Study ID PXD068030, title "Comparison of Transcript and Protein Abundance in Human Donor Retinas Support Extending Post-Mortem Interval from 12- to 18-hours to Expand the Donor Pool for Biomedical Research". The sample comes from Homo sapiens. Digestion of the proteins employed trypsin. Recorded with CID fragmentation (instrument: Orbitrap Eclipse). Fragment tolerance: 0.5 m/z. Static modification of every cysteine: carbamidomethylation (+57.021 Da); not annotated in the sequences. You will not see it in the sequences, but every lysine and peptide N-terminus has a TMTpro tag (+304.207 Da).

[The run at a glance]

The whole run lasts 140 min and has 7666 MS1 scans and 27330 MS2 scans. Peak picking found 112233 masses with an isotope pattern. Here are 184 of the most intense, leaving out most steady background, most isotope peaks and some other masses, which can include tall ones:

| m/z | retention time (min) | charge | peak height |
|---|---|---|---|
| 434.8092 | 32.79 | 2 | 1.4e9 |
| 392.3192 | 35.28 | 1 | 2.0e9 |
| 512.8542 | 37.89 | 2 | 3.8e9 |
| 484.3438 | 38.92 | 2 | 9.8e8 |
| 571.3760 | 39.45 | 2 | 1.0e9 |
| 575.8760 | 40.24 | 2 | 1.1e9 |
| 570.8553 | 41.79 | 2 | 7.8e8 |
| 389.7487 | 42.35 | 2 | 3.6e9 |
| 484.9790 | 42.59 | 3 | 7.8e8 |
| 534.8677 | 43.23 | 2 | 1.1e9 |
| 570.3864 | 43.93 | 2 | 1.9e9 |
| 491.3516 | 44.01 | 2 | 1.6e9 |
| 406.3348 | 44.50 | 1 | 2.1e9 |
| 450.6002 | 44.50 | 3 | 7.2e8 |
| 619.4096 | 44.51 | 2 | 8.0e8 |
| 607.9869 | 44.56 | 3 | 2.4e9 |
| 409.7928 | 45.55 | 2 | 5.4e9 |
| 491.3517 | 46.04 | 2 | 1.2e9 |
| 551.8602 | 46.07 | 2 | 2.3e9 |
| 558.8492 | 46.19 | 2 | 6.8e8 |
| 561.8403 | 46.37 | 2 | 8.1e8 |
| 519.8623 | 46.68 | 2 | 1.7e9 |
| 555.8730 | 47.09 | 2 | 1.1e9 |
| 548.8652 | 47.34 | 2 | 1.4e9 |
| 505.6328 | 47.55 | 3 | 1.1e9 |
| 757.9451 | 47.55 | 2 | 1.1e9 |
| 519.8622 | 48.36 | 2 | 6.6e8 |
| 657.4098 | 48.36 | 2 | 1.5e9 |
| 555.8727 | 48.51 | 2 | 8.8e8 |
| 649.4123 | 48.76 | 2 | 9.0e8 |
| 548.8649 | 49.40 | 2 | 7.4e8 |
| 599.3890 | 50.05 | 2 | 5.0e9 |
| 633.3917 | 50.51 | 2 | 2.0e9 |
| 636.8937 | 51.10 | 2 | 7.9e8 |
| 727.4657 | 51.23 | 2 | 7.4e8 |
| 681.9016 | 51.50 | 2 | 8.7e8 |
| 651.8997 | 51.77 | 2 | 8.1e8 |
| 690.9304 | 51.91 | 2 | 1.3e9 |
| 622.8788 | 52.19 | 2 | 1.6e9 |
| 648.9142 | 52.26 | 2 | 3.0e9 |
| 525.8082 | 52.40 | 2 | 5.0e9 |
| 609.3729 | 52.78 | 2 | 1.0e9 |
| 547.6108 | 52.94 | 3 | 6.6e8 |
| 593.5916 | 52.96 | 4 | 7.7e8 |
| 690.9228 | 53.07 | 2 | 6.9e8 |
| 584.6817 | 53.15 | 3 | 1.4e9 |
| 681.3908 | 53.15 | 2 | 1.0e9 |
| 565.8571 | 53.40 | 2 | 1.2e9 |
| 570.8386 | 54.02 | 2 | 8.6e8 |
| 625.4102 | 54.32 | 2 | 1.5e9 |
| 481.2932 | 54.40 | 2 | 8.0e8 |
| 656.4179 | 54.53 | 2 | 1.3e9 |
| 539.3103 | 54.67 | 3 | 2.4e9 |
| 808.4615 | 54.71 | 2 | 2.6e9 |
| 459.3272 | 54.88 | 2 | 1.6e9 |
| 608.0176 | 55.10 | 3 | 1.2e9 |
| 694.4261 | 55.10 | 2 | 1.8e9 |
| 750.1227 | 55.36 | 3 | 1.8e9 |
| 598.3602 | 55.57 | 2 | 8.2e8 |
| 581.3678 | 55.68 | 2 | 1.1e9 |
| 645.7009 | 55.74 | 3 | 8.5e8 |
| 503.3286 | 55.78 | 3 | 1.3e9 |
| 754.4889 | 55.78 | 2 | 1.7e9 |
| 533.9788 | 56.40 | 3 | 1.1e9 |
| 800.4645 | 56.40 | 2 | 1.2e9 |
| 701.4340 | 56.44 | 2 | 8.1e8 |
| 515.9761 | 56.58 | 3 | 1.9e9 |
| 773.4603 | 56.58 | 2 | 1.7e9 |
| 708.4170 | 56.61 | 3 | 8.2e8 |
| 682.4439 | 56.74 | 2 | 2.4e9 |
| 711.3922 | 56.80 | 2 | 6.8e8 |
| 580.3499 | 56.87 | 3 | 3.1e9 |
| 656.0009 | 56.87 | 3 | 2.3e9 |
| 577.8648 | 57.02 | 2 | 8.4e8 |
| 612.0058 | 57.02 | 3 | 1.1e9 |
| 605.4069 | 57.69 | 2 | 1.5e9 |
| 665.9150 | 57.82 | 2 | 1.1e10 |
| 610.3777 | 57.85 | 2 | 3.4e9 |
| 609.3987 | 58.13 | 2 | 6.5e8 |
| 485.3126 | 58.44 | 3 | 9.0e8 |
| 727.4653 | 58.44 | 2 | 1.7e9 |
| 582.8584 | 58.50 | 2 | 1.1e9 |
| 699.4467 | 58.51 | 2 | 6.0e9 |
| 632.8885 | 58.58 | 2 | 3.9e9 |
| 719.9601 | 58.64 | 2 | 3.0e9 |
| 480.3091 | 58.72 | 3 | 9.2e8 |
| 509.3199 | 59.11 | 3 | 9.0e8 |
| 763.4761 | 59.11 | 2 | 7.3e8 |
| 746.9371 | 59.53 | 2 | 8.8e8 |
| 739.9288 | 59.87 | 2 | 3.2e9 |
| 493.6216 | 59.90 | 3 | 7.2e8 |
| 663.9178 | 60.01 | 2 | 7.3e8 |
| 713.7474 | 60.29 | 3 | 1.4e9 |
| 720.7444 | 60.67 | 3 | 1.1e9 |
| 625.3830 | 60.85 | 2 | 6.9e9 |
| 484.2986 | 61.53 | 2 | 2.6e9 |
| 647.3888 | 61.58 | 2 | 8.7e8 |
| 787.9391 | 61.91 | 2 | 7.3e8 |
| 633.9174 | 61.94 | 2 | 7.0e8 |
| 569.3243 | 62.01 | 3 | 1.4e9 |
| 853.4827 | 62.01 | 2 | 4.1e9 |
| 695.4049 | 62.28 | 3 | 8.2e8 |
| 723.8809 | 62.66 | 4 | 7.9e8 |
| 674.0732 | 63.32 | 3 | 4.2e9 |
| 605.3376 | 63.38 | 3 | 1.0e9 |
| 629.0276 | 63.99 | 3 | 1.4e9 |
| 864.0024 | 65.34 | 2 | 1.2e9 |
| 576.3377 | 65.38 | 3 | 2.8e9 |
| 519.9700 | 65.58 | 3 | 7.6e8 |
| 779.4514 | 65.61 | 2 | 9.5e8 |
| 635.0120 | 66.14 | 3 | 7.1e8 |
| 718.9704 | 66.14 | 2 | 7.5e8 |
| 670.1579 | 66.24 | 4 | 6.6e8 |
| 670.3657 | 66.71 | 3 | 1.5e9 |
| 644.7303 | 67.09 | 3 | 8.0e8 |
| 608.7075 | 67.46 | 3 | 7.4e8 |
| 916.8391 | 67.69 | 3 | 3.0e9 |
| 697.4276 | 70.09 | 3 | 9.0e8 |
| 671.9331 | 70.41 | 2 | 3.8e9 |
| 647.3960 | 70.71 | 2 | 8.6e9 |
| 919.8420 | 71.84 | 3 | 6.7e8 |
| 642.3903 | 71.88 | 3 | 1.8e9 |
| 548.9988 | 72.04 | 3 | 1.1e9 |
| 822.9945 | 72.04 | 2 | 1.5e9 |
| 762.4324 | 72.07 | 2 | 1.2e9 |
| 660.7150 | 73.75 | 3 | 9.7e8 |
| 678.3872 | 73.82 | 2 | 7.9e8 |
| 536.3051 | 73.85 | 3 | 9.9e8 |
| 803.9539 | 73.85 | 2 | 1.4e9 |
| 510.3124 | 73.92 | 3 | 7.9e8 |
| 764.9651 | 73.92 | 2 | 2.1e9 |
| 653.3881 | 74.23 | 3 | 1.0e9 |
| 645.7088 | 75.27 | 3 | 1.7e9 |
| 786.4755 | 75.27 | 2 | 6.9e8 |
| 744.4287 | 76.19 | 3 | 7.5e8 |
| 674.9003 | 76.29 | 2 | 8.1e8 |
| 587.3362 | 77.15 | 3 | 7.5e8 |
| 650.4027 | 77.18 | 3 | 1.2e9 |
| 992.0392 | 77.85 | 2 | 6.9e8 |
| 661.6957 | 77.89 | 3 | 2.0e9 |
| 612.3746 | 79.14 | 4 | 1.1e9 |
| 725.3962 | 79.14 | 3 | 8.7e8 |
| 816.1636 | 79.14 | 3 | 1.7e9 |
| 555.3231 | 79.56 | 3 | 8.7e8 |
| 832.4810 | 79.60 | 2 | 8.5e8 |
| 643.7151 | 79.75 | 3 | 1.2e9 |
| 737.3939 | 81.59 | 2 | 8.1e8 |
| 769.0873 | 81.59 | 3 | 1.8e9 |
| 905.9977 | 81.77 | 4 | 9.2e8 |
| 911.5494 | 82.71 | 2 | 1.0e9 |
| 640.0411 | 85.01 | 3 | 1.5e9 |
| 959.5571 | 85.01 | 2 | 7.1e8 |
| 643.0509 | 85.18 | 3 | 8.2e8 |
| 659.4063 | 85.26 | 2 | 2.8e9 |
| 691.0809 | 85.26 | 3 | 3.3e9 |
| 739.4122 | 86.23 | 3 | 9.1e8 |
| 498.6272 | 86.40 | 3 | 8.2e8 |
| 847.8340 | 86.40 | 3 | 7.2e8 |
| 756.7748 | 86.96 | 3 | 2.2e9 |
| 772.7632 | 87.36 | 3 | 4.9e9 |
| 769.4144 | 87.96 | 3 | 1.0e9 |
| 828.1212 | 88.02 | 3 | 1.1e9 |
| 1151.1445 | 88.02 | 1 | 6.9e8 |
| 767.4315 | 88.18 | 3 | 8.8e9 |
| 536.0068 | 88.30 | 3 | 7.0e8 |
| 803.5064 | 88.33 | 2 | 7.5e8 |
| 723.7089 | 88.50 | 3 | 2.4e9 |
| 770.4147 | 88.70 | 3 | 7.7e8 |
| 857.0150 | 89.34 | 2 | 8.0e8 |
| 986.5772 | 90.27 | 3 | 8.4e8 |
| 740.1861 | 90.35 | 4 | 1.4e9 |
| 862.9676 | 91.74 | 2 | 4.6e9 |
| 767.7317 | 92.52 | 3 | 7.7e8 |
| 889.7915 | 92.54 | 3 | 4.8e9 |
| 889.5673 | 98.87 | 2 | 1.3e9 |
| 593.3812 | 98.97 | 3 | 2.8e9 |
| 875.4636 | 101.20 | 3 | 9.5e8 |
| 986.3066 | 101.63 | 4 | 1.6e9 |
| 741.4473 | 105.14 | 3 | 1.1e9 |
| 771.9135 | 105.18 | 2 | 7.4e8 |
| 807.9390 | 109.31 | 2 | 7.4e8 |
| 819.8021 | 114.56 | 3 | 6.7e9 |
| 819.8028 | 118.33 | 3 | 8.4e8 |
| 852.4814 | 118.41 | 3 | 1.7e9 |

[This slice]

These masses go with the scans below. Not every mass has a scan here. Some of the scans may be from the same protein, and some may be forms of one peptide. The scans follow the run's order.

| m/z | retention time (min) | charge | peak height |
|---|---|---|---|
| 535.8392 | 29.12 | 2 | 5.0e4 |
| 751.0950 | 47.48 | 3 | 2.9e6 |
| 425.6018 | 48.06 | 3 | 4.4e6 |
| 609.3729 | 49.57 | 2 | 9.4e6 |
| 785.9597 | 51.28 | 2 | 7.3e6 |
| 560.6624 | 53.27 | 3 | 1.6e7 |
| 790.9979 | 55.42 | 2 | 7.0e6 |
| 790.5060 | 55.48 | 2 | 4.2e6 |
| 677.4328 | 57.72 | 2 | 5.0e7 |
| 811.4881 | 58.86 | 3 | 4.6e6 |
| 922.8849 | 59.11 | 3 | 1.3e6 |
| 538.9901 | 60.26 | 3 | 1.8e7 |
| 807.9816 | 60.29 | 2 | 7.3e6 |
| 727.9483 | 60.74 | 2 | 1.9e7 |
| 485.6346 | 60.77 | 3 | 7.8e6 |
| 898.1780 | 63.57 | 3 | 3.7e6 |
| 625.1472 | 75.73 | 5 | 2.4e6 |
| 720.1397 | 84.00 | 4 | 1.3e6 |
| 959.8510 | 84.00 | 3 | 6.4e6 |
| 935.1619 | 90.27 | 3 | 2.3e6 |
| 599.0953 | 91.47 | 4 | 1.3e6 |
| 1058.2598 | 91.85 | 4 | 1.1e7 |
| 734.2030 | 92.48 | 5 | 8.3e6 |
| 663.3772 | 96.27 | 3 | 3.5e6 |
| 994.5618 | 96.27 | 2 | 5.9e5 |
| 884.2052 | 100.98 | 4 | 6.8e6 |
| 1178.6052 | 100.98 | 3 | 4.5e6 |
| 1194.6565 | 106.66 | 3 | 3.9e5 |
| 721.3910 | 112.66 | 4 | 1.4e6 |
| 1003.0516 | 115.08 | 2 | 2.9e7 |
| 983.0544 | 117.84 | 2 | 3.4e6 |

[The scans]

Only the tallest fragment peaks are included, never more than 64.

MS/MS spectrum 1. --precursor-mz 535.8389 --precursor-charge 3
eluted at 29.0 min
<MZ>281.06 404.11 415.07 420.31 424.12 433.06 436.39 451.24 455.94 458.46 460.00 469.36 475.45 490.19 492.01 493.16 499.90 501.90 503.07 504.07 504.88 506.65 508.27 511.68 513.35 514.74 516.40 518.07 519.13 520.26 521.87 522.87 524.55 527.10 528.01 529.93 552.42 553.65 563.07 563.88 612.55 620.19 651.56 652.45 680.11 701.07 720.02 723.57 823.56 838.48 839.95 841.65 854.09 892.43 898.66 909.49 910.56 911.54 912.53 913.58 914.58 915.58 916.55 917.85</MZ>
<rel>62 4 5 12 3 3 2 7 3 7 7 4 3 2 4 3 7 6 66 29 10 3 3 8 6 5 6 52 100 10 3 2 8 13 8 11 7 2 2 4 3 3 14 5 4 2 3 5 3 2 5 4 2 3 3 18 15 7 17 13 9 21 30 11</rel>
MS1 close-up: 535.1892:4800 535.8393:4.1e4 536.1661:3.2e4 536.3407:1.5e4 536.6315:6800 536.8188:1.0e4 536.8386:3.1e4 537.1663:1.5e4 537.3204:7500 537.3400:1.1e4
Candidates, best first: no confident match

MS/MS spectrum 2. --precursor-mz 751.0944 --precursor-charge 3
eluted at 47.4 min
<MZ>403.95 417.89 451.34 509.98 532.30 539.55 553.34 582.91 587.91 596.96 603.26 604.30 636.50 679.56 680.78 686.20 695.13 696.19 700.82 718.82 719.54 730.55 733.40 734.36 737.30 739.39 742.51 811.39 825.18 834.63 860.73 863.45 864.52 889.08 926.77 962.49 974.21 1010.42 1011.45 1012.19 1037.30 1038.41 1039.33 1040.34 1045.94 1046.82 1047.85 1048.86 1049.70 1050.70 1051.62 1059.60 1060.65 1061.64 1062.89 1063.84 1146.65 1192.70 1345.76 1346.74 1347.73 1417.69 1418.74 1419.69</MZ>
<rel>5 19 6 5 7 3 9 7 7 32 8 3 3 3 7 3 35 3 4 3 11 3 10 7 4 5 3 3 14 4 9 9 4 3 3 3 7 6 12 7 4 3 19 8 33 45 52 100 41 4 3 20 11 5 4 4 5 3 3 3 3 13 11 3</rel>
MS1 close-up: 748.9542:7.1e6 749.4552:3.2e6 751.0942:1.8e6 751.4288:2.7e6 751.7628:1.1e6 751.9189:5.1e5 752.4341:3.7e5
Candidates, best first: {"PKPSSSPVIFAGGQDR": 0.99}
Fragment ions:
695.13  b8++
596.96  b6++
1059.60  y10
1039.33  b15++
417.89  b2++
825.18  b10++
1417.69  y14
1060.65  y10 isotope
1418.74  y14 isotope
733.40  y7-NH3
553.34  b5++
863.45  y8
860.73  b11++
603.26  y6
532.30  y5
1146.65  y11
509.98  b4++
864.52  y8 isotope
834.63  b2
889.08  b12++
962.49  y9
604.30  y6 isotope
1192.70  b6

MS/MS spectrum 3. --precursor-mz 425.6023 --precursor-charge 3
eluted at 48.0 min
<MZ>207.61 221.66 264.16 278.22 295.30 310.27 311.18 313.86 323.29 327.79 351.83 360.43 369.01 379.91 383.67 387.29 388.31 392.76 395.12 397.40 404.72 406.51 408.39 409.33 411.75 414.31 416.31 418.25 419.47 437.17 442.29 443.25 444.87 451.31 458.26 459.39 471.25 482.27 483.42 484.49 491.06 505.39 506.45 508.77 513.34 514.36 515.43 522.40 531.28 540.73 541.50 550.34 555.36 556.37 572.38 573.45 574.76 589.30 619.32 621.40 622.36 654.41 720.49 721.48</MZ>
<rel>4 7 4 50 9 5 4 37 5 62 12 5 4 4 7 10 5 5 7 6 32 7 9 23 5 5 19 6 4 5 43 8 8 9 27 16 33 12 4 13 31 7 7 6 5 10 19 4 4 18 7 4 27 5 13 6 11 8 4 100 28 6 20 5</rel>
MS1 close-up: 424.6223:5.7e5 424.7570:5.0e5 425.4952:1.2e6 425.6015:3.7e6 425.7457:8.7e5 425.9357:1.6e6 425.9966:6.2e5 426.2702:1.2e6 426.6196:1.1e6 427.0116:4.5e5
Candidates, best first: {"HLVYAVIR": 0.95}
Fragment ions:
621.40  y5
327.79  b3++
278.22  b2++
442.29  b1
622.36  y5 isotope
458.26  y4
555.36  b2
409.33  b4++
720.49  y6
387.29  y3
444.87  b5++
443.25  b1 isotope
654.41  b3
414.31  a1
556.37  b2 isotope
721.48  y6 isotope

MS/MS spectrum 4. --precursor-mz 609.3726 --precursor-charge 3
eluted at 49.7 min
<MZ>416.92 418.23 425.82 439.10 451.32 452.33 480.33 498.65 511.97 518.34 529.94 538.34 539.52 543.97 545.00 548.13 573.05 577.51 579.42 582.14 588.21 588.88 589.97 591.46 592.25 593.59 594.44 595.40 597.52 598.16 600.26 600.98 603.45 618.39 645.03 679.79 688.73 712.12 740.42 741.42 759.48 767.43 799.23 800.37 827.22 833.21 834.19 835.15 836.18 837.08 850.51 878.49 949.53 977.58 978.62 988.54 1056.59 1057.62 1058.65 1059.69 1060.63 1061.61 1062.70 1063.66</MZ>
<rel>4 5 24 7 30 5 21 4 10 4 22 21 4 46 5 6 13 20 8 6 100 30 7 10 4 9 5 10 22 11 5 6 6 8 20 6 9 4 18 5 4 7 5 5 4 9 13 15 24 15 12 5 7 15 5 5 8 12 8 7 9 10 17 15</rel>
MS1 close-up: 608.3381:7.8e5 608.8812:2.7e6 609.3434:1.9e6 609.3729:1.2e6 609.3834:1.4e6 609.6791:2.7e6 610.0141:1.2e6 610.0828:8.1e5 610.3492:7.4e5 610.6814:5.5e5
Candidates, best first: no reliable match

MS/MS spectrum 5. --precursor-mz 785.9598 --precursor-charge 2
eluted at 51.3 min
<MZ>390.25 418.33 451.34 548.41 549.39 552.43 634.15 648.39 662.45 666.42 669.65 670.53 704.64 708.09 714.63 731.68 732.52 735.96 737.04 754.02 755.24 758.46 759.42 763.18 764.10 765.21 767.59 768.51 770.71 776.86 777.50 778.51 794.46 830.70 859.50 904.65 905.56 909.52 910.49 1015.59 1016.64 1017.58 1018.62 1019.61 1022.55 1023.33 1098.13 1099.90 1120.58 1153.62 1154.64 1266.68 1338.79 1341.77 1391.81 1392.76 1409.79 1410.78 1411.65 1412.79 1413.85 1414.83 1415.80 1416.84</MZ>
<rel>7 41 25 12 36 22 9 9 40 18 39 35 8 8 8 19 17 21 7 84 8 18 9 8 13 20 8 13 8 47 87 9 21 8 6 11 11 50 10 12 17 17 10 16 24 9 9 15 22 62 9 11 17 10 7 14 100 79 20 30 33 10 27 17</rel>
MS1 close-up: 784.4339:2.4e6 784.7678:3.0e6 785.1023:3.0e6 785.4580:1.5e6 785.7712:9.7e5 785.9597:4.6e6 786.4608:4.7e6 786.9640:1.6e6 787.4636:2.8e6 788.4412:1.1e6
Candidates, best first: no confident match

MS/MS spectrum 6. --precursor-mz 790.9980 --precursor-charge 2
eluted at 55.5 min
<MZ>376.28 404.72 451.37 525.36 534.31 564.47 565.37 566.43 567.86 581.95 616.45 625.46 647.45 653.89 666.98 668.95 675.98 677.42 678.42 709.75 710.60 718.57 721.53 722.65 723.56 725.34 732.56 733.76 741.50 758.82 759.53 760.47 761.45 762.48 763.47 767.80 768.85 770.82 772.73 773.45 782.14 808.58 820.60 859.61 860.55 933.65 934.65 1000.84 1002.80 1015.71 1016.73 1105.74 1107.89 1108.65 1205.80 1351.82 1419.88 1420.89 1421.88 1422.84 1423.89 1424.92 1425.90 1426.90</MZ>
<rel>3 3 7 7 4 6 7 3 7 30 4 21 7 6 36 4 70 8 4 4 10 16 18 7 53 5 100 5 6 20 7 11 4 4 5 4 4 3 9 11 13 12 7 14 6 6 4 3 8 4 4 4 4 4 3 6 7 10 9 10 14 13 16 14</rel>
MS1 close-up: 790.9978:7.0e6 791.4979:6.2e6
Candidates, best first: not identified

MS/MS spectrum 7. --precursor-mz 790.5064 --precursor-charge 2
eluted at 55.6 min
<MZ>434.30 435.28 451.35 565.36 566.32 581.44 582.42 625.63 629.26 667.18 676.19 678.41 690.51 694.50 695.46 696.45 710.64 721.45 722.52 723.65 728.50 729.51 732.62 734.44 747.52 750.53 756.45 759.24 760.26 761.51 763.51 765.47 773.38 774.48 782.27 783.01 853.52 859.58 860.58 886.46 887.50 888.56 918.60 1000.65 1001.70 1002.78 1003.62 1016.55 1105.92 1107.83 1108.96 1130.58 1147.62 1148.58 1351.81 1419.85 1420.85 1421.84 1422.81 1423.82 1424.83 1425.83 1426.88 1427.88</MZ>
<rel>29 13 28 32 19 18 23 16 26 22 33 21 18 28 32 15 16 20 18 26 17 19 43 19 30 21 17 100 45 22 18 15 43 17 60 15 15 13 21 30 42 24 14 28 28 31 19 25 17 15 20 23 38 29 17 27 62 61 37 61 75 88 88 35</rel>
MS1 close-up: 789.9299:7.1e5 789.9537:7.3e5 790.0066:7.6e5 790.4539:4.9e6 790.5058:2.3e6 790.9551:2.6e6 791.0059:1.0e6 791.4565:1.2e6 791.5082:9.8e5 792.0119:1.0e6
Candidates, best first: {"TQILVGVNK": 0.55, "anything else": 0.45}
Fragment ions:
565.36  y2
434.30  y1-NH3
451.35  y1
629.26  b3-H2O
721.45  y4
859.58  b5

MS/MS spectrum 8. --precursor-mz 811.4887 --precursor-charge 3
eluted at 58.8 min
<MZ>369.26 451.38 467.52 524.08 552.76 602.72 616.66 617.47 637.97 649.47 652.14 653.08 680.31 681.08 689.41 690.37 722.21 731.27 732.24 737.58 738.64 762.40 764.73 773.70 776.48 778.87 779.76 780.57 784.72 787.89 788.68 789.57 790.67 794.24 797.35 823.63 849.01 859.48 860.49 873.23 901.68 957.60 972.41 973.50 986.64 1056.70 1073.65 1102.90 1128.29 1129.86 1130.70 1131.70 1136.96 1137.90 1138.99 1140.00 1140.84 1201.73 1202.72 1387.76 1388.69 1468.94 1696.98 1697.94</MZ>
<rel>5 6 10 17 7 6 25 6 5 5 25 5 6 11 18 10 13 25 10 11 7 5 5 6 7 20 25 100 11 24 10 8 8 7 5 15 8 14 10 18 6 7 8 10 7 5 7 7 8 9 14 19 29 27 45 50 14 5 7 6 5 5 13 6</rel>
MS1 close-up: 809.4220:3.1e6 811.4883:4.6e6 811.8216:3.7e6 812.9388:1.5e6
Candidates, best first: {"KPVLGQAGTLAVGTEGGLR": 0.99}
Fragment ions:
731.27  b9++
616.66  b6++
652.14  b7++
787.89  b10++
689.41  y7
524.08  b4++
859.48  y9
1130.70  y12
722.21  b9-H2O++
737.58  b1
690.37  y7 isotope
467.52  b3++
1129.86  b18++
972.41  y10
1073.65  y11
1056.70  y11-NH3
1201.73  y13
369.26  b1++

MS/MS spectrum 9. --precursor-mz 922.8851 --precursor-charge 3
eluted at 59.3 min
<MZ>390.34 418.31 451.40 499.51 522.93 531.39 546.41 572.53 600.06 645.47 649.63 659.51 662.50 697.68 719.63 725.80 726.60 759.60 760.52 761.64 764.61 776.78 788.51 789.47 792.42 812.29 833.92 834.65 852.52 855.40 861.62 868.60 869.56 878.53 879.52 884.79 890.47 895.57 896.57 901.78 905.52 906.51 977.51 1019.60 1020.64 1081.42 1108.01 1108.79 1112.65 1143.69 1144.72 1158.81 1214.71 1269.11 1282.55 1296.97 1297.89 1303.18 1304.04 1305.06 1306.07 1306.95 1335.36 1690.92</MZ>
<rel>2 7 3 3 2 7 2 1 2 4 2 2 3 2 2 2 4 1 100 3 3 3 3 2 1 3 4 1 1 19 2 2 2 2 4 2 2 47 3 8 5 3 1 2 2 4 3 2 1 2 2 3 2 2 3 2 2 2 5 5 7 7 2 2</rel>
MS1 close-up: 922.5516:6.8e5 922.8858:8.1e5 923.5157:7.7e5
Candidates, best first: {"LQLEQQVATGPALDNKK at M+1": 0.90}
Fragment ions:
760.52  a4
418.31  b1
812.29  y10++
776.78  y9++
499.51  y3++
451.40  y1
788.51  b4
390.34  a1
1296.97  y6
725.80  y8++
1214.71  b8
789.47  b4 isotope

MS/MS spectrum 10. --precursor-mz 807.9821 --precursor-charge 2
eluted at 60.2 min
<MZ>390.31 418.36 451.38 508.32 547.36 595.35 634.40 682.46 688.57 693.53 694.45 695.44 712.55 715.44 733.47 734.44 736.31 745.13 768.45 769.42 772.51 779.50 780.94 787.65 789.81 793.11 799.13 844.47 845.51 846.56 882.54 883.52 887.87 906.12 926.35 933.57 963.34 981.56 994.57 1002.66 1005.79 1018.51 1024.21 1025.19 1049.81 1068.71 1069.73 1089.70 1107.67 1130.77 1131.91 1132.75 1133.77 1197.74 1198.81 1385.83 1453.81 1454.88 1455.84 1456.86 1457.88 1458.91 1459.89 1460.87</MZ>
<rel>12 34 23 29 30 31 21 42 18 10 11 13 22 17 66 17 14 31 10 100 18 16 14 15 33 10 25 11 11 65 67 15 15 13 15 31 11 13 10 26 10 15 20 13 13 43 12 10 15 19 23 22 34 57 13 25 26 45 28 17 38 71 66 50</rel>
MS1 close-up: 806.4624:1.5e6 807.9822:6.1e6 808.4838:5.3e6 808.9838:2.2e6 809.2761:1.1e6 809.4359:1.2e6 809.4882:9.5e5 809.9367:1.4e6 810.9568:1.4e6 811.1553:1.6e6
Candidates, best first: {"IESVLSSSGK": 0.99}
Fragment ions:
769.42  y5
882.54  y6
733.47  b4
846.56  b5
1197.74  y9
1068.71  y8
682.46  y4
418.36  b1
595.35  y3
933.57  b6
547.36  b2
508.32  y2
1002.66  b7-H2O
799.13  precursor-H2O++
451.38  y1
634.40  b3
715.44  b4-H2O
734.44  b4 isotope
883.52  y6 isotope
1107.67  b8
1198.81  y9 isotope
981.56  y7
390.31  a1
1069.73  y8 isotope
1089.70  b8-H2O

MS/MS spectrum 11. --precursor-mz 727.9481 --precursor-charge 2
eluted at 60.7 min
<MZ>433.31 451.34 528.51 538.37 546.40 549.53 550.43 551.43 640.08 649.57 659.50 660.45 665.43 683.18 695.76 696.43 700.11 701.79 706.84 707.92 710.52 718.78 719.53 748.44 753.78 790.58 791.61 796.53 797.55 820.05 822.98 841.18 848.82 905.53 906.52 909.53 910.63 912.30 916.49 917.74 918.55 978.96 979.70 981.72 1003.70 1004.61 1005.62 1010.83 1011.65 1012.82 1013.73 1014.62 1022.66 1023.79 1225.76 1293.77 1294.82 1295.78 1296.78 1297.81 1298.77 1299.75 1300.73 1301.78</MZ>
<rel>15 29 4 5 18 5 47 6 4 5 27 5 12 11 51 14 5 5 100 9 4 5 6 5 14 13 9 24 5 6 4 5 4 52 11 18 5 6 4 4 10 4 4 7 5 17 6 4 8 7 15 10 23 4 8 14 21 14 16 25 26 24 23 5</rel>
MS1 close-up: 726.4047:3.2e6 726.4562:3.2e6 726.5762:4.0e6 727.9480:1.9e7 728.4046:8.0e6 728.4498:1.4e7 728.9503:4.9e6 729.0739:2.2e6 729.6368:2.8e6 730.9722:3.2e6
Candidates, best first: {"QLIMDVK": 0.99}
Fragment ions:
905.53  b5
550.43  y2
451.34  y1
659.50  b3
796.53  y4
1022.66  y6
546.40  b2
909.53  y5
1004.61  b6
433.31  b1
790.58  b4
665.43  y3
906.52  b5 isotope
551.43  y2 isotope
660.45  b3 isotope
797.55  y4 isotope
910.63  y5 isotope
528.51  b2-H2O
1023.79  y6 isotope

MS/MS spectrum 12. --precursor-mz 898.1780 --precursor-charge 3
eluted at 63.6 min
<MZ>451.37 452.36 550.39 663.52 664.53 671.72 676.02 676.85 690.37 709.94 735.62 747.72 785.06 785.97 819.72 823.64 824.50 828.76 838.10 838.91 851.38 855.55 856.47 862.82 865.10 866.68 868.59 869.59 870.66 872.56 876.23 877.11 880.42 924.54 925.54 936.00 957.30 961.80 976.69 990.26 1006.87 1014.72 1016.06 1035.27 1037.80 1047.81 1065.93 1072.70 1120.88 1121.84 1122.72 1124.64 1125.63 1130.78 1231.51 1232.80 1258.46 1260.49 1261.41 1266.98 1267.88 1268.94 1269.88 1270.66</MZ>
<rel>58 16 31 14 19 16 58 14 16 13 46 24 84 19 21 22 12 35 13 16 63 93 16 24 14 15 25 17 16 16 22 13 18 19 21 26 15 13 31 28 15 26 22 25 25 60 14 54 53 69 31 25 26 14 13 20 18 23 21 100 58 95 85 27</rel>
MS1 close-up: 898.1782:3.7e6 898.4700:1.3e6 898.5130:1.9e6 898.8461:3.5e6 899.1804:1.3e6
Candidates, best first: {"EEMTKNQVSLTCLVK": 0.99}
Fragment ions:
785.06  b8++
1121.84  b14++
451.37  y1
735.62  b7++
828.76  b9++
550.39  y2
936.00  b11++
1037.80  y6
1124.64  y7
876.23  b10-H2O++
823.64  y4
924.54  y5
452.36  y1 isotope
663.52  y3
1065.93  y13++
824.50  y4 isotope

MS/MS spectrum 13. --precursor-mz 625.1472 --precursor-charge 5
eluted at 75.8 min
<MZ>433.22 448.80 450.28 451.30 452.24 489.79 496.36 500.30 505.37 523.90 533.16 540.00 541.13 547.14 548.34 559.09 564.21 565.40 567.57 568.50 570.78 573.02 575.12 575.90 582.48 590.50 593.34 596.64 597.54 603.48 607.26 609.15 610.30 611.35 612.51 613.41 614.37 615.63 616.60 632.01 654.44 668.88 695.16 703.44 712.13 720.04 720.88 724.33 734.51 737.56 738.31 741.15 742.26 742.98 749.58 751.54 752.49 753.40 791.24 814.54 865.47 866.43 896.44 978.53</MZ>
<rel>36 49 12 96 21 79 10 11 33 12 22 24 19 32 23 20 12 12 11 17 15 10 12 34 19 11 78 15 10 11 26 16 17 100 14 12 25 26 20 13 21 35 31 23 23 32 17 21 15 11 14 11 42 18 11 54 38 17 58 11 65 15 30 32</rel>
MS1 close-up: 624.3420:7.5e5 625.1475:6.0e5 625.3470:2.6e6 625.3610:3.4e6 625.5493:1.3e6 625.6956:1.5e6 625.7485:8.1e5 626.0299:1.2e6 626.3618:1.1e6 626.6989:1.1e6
Candidates, best first: {"LAERPYIIAGLHFDQEVNHYK": 0.98}
Fragment ions:
611.35  y7++
451.30  y1
865.47  y4
791.24  b18+++
751.54  b11++ or y3
433.22  y4++ or y1-H2O
668.88  y8++
547.14  b12+++ or y6++
695.16  b10++
896.44  y12++
614.37  y2
452.24  y1 isotope
866.43  y4 isotope

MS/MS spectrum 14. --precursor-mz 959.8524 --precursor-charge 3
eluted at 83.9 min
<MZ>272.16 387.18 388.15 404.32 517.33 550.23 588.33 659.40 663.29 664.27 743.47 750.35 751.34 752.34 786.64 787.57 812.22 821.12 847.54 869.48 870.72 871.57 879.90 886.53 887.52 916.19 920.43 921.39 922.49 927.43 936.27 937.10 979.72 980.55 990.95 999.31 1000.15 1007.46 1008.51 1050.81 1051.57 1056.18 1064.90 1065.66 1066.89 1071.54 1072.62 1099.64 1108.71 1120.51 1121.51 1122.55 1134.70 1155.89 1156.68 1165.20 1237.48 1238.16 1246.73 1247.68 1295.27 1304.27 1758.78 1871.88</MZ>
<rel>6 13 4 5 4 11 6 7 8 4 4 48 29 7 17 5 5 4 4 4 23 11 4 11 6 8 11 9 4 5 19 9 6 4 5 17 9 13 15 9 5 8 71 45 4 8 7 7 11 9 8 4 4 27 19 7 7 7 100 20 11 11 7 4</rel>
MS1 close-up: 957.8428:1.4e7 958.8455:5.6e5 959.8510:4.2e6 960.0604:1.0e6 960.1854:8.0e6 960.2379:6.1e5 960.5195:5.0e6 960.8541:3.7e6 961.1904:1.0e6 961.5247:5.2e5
Candidates, best first: {"VLAAGGLGQGGGGGQSSVLSGISLYDPR": 0.99}
Fragment ions:
1064.90  b22++
750.35  y6
751.34  y6 isotope
1155.89  b24-H2O++
870.72  b18-H2O++
936.27  b19++
786.64  b16++
1008.51  b21++
387.18  y3
1007.46  y9
886.53  b7
550.23  y4
920.43  y8
1120.51  y10
1071.54  b9
663.29  y5
659.40  b4
887.52  b7 isotope
979.72  b20++
272.16  y2
588.33  b3
404.32  b1
879.90  b18++
388.15  y3 isotope
517.33  b2
664.27  y5 isotope
821.12  b17-H2O++

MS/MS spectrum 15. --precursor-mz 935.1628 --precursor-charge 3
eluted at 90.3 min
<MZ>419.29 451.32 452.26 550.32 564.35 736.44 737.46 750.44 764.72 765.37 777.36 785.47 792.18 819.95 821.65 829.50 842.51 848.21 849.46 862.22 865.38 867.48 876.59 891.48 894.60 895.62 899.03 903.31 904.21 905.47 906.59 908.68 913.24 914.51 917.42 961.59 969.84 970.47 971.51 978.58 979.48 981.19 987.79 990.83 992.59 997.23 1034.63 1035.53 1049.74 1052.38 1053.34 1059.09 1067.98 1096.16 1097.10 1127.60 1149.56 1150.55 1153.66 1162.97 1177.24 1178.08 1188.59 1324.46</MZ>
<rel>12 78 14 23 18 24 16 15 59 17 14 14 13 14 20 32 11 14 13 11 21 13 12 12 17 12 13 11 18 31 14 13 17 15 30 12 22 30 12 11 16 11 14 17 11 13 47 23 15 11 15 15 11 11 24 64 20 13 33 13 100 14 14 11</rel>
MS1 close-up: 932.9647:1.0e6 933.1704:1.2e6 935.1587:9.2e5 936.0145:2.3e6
Candidates, best first: {"NPEFIFACSQAQQLEWVK": 0.99}
Fragment ions:
1177.24  b17++
451.32  y1
1127.60  b16++
1034.63  b15++
905.47  b5
970.47  b14++
736.44  y3
550.32  y2
865.38  y4
906.59  b5 isotope
785.47  b11++
452.26  y1 isotope
876.59  y12++
419.29  b1
978.58  y5

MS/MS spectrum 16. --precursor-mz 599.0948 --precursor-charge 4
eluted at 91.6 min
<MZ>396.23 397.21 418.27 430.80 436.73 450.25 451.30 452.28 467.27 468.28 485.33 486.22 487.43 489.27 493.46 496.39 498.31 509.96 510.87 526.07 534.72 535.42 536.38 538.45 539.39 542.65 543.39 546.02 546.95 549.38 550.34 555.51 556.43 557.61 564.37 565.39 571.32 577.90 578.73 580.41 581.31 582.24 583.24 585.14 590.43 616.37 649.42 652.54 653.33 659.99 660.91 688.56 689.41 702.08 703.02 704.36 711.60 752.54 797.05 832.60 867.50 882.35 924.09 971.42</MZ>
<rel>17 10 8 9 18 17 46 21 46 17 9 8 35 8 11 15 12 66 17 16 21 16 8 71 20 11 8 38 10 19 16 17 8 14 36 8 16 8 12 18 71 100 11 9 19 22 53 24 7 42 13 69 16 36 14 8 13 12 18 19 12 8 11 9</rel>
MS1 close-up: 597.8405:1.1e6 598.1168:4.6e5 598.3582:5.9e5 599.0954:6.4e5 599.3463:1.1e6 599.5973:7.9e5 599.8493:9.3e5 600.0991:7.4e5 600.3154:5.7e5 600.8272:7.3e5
Candidates, best first: {"SAAGLSSLVDLGPPLMEK": 0.99}
Fragment ions:
538.45  y7++
688.56  b12++
509.96  y6++
451.30  y1
659.99  b11++
546.02  b9++
702.08  y10++
652.54  y9++
580.41  y2
711.60  y3
704.36  b5

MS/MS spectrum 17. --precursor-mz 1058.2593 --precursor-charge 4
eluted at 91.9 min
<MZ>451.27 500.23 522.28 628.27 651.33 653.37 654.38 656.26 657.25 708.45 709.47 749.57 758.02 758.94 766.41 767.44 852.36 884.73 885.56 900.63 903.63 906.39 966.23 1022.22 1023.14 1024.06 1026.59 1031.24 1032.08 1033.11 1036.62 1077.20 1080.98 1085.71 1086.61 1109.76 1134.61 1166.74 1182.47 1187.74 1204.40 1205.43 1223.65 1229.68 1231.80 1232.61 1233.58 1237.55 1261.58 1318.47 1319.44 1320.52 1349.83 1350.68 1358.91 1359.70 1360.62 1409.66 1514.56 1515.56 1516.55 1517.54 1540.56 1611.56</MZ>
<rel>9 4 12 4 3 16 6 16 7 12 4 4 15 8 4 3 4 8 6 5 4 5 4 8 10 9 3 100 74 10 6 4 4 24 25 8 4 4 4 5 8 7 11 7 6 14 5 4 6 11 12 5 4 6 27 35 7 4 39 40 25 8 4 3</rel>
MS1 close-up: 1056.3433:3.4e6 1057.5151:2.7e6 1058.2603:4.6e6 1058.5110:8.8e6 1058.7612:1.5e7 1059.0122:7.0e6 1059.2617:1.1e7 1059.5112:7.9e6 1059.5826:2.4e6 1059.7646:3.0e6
Candidates, best first: {"CWSSDTYNPVPGVMDGVPSANNYQGGFGTTLMAK": 0.90}
Fragment ions:
1031.24  y17++
1515.56  b10 isotope
1514.56  b10
1358.91  y24++
1085.71  b17++
653.37  y3
758.02  b10++
522.28  y2
1318.47  b8
451.27  y1
1022.22  y17-H2O++
1204.40  b7
1229.68  y9
1205.43  b7 isotope
654.38  y3 isotope
766.41  y4
1166.74  y20++
651.33  b2
1611.56  b11

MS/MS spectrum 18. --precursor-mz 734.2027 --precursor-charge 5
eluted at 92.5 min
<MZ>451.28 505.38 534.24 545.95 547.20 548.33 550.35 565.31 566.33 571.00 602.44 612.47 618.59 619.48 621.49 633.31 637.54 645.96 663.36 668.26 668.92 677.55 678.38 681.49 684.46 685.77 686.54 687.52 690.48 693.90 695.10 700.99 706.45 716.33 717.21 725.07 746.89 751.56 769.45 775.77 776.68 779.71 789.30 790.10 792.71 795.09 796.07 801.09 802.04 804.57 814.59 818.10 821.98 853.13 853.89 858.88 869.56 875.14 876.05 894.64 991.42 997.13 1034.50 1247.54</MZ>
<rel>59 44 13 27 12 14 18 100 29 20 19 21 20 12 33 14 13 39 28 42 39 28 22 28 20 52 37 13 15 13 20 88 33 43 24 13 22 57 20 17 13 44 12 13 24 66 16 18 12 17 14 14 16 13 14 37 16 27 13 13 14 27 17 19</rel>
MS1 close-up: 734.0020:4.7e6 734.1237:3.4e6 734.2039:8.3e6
Candidates, best first: {"TVPPAVTGITFLSGGQSEEEASINLNAINK at M+1": 0.85, "anything else": 0.15}
Fragment ions:
565.31  y2
451.28  y1
505.38  b2
645.96  y9++
566.33  y2 isotope
681.49  b4-H2O or y10++
875.14  y13++
545.95  y7++
602.44  b3
869.56  b6
548.33  y2-NH3

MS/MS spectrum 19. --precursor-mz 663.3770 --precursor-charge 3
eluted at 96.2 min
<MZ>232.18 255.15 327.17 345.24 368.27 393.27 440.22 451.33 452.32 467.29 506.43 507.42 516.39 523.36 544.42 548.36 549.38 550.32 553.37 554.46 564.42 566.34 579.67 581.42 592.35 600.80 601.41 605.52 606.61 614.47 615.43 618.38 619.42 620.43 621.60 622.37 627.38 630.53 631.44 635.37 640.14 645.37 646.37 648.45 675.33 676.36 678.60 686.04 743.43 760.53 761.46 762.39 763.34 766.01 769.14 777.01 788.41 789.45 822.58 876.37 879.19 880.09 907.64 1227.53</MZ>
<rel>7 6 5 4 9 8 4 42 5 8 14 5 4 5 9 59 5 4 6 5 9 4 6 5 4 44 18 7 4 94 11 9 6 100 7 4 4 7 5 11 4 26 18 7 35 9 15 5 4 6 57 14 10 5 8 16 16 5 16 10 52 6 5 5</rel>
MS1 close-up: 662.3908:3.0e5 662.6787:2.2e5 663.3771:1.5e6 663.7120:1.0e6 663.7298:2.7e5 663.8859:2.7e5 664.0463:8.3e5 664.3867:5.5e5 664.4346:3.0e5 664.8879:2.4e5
Candidates, best first: {"ELTIPNDLIGCIIGR": 0.99}
Fragment ions:
620.43  a3
614.47  y11++
761.46  b4
879.19  b13++
600.80  b8++
451.33  y8++
675.33  y6
822.58  b12++
788.41  y7
762.39  b4 isotope
676.36  y6 isotope
618.38  y5
544.42  b7++
232.18  y2
789.45  y7 isotope
327.17  y3-H2O
907.64  b14++
766.01  b11++
686.04  b10++
1227.53  y11
743.43  b4-H2O
440.22  y4-H2O
345.24  y3

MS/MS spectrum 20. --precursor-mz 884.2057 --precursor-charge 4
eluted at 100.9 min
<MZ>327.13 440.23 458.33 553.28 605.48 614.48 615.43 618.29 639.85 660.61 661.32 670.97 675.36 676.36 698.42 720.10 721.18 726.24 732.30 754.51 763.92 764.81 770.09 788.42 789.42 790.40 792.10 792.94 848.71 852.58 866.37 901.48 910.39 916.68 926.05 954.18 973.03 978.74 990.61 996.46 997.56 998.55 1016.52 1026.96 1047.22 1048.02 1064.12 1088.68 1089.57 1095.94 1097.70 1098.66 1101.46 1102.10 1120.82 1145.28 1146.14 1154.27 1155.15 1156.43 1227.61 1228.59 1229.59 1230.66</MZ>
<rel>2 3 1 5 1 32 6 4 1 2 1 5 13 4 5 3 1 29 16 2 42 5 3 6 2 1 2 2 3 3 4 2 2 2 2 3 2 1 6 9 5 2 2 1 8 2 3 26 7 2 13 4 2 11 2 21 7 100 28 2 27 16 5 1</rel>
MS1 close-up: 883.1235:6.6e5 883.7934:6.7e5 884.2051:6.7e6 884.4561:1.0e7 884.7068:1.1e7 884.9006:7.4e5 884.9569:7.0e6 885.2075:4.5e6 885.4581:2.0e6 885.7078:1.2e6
Against scan 19, this peptide measures about 1545.68 Da heavier. The peaks in common include that scan's y5, y6, y7, y11 and y11++.
Candidates, best first: {"GYWAGLDASAQTTSHELTIPNDLIGCIIGR": 0.90}
Fragment ions:
1154.27  b19++
614.48  y11++
1227.61  y11
1088.68  b18-H2O++
1145.28  b19-H2O++
1228.59  y11 isotope
1097.70  b18++
675.36  y6
996.46  y18-NH3++ or y18-H2O++
1047.22  b17++
990.61  b16++
788.42  y7
670.97  y12++
676.36  y6 isotope
618.29  y5
440.23  y4-H2O
789.42  y7 isotope

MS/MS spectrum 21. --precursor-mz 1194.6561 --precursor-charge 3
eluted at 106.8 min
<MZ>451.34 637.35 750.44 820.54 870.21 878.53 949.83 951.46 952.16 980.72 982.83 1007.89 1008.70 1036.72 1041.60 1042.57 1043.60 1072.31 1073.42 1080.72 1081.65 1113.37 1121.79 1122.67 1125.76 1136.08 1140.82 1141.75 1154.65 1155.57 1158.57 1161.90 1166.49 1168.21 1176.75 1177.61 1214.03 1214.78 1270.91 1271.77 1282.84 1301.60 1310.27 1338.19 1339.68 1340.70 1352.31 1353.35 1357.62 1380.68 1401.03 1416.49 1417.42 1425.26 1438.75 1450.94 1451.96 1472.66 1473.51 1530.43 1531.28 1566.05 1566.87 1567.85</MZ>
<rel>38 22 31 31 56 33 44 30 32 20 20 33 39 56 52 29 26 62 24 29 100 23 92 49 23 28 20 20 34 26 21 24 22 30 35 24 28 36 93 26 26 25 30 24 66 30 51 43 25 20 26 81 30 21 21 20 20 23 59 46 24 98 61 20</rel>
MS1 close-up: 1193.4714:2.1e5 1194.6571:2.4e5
Candidates, best first: {"ELNHLAVDEASGVVYLGAVNALYQLDAK at M+1": 0.99}
Fragment ions:
1081.65  b7
1566.05  b27++
1270.91  b22++
1121.79  b19++
1416.49  b24++
1339.68  y9
1072.31  b18++
1566.87  y12
1036.72  b17++
870.21  b14++
1041.60  y6
1352.31  b23++
1530.43  b26++
451.34  y1
1154.65  y7
1007.89  b16++
878.53  y5
820.54  b13++
750.44  y4
951.46  b15++
1340.70  y9 isotope
1042.57  y6 isotope
1214.03  b21++
1155.57  y7 isotope
1472.66  b25++
637.35  y3
1438.75  y10
1451.96  y25-H2O++
1567.85  y12 isotope

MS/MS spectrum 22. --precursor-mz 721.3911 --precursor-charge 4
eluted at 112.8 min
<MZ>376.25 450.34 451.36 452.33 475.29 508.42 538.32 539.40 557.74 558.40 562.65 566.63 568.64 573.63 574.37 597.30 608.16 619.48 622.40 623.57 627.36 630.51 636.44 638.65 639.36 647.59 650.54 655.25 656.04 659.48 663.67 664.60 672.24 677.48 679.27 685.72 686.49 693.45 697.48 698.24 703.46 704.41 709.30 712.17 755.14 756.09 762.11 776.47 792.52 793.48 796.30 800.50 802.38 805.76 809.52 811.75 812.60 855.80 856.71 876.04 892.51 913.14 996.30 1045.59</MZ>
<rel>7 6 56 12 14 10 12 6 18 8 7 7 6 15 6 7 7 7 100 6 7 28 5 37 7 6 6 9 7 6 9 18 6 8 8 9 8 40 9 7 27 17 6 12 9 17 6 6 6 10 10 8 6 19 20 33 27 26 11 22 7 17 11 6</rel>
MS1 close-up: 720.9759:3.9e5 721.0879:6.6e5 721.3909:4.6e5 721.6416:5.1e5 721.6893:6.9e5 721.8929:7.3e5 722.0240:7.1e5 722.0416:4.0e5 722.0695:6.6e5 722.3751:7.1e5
Candidates, best first: {"EQQIETVCETIQNLVDNIK": 0.90}
Fragment ions:
451.36  y1
876.04  y12++
809.52  b11-H2O++
452.33  y1 isotope
996.30  b14++
796.30  y11++
793.48  y4
892.51  y5
762.11  b10++
1045.59  b15++
776.47  y4-NH3

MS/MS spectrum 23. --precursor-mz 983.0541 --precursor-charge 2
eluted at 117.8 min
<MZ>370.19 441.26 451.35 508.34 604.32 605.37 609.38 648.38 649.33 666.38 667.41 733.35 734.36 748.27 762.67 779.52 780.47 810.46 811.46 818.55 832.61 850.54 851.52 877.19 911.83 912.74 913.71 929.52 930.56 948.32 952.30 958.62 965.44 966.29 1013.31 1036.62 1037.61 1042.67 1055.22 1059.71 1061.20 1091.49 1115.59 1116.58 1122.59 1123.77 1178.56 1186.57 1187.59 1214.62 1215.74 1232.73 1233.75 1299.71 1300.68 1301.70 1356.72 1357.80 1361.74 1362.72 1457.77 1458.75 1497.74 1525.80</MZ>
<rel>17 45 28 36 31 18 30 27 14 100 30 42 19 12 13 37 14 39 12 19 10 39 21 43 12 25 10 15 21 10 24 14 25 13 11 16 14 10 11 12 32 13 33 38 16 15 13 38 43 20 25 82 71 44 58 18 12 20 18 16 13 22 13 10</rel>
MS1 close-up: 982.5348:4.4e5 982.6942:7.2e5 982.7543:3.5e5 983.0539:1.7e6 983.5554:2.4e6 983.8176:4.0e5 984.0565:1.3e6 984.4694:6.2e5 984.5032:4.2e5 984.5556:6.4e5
Candidates, best first: {"M(ox)LTLWLDYGTK": 0.95}
Fragment ions:
666.38  b3
1299.71  y8
1186.57  y7
779.52  b4
667.41  b3 isotope
609.38  y3
451.35  y1
648.38  b3-H2O
965.44  b5
649.33  b3-H2O isotope
780.47  b4 isotope
966.29  b5 isotope
1356.72  b8

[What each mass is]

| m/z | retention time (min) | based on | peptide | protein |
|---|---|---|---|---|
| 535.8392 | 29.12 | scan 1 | unlabelled | - |
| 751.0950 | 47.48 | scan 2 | PKPSSSPVIFAGGQDR | PCBP2 |
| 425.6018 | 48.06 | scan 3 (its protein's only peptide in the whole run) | HLVYAVIR | SGTB (rests on one peptide) |
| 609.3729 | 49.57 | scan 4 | unlabelled | - |
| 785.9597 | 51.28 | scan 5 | unlabelled | - |
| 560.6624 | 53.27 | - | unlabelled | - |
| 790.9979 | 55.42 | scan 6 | unlabelled | - |
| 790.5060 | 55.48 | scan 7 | TQILVGVNK (uncertain) | BCHE, if the peptide is right |
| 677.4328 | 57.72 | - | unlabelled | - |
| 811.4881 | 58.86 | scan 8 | KPVLGQAGTLAVGTEGGLR | MAN2C1 |
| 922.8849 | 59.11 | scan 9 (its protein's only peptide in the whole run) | LQLEQQVATGPALDNKK at M+1 | PLXNB2 (rests on one peptide) |
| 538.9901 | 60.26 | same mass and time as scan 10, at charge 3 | IESVLSSSGK | GM2A |
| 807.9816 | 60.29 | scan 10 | IESVLSSSGK | GM2A |
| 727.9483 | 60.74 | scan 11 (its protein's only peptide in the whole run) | QLIMDVK | SLC15A2 (rests on one peptide) |
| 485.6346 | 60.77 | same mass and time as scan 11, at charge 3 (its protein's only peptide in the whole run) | QLIMDVK | SLC15A2 (rests on one peptide) |
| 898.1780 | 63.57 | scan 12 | EEMTKNQVSLTCLVK | IGHG2 (or a close relative) |
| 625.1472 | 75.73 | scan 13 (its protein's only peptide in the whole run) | LAERPYIIAGLHFDQEVNHYK | PCYT2 (rests on one peptide) |
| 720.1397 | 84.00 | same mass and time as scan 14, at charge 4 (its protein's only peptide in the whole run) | VLAAGGLGQGGGGGQSSVLSGISLYDPR | ZC3H4 (rests on one peptide) |
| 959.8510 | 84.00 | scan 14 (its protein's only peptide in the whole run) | VLAAGGLGQGGGGGQSSVLSGISLYDPR | ZC3H4 (rests on one peptide) |
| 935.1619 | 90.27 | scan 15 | NPEFIFACSQAQQLEWVK | MAN2C1 |
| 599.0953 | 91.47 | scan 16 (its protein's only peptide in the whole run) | SAAGLSSLVDLGPPLMEK | KIAA1217 (rests on one peptide) |
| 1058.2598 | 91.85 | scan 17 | CWSSDTYNPVPGVMDGVPSANNYQGGFGTTLMAK | HIBADH |
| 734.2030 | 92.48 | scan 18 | TVPPAVTGITFLSGGQSEEEASINLNAINK at M+1 | ALDOA |
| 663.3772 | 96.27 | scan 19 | ELTIPNDLIGCIIGR | PCBP2 (or a close relative) |
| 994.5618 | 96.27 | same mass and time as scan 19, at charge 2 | ELTIPNDLIGCIIGR | PCBP2 (or a close relative) |
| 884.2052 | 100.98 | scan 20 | GYWAGLDASAQTTSHELTIPNDLIGCIIGR | a variant or close relative of PCBP2 |
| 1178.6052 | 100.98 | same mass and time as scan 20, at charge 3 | GYWAGLDASAQTTSHELTIPNDLIGCIIGR | a variant or close relative of PCBP2 |
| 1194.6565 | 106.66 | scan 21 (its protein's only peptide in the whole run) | ELNHLAVDEASGVVYLGAVNALYQLDAK at M+1 | PLXNB2 (rests on one peptide) |
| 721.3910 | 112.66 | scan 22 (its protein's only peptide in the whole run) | EQQIETVCETIQNLVDNIK | SMG1 (rests on one peptide) |
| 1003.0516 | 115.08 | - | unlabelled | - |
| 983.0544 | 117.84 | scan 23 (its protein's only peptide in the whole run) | M(ox)LTLWLDYGTK | ATR (rests on one peptide) |

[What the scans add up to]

- Scans 2, 19 and 20: 3 peptides of Poly(rC)-binding protein 2 (PCBP2, Q15366) or of its close relatives.
- Scans 8 and 15: 2 peptides of Alpha-mannosidase 2C1 (MAN2C1, Q9NTJ4). These scans cover residues 290-307 and 750-768 of its 1040 residues.
- Scans 9 and 21: 2 peptides of Plexin-B2 (PLXNB2, O15031). These scans cover residues 33-77 of its 1838 residues.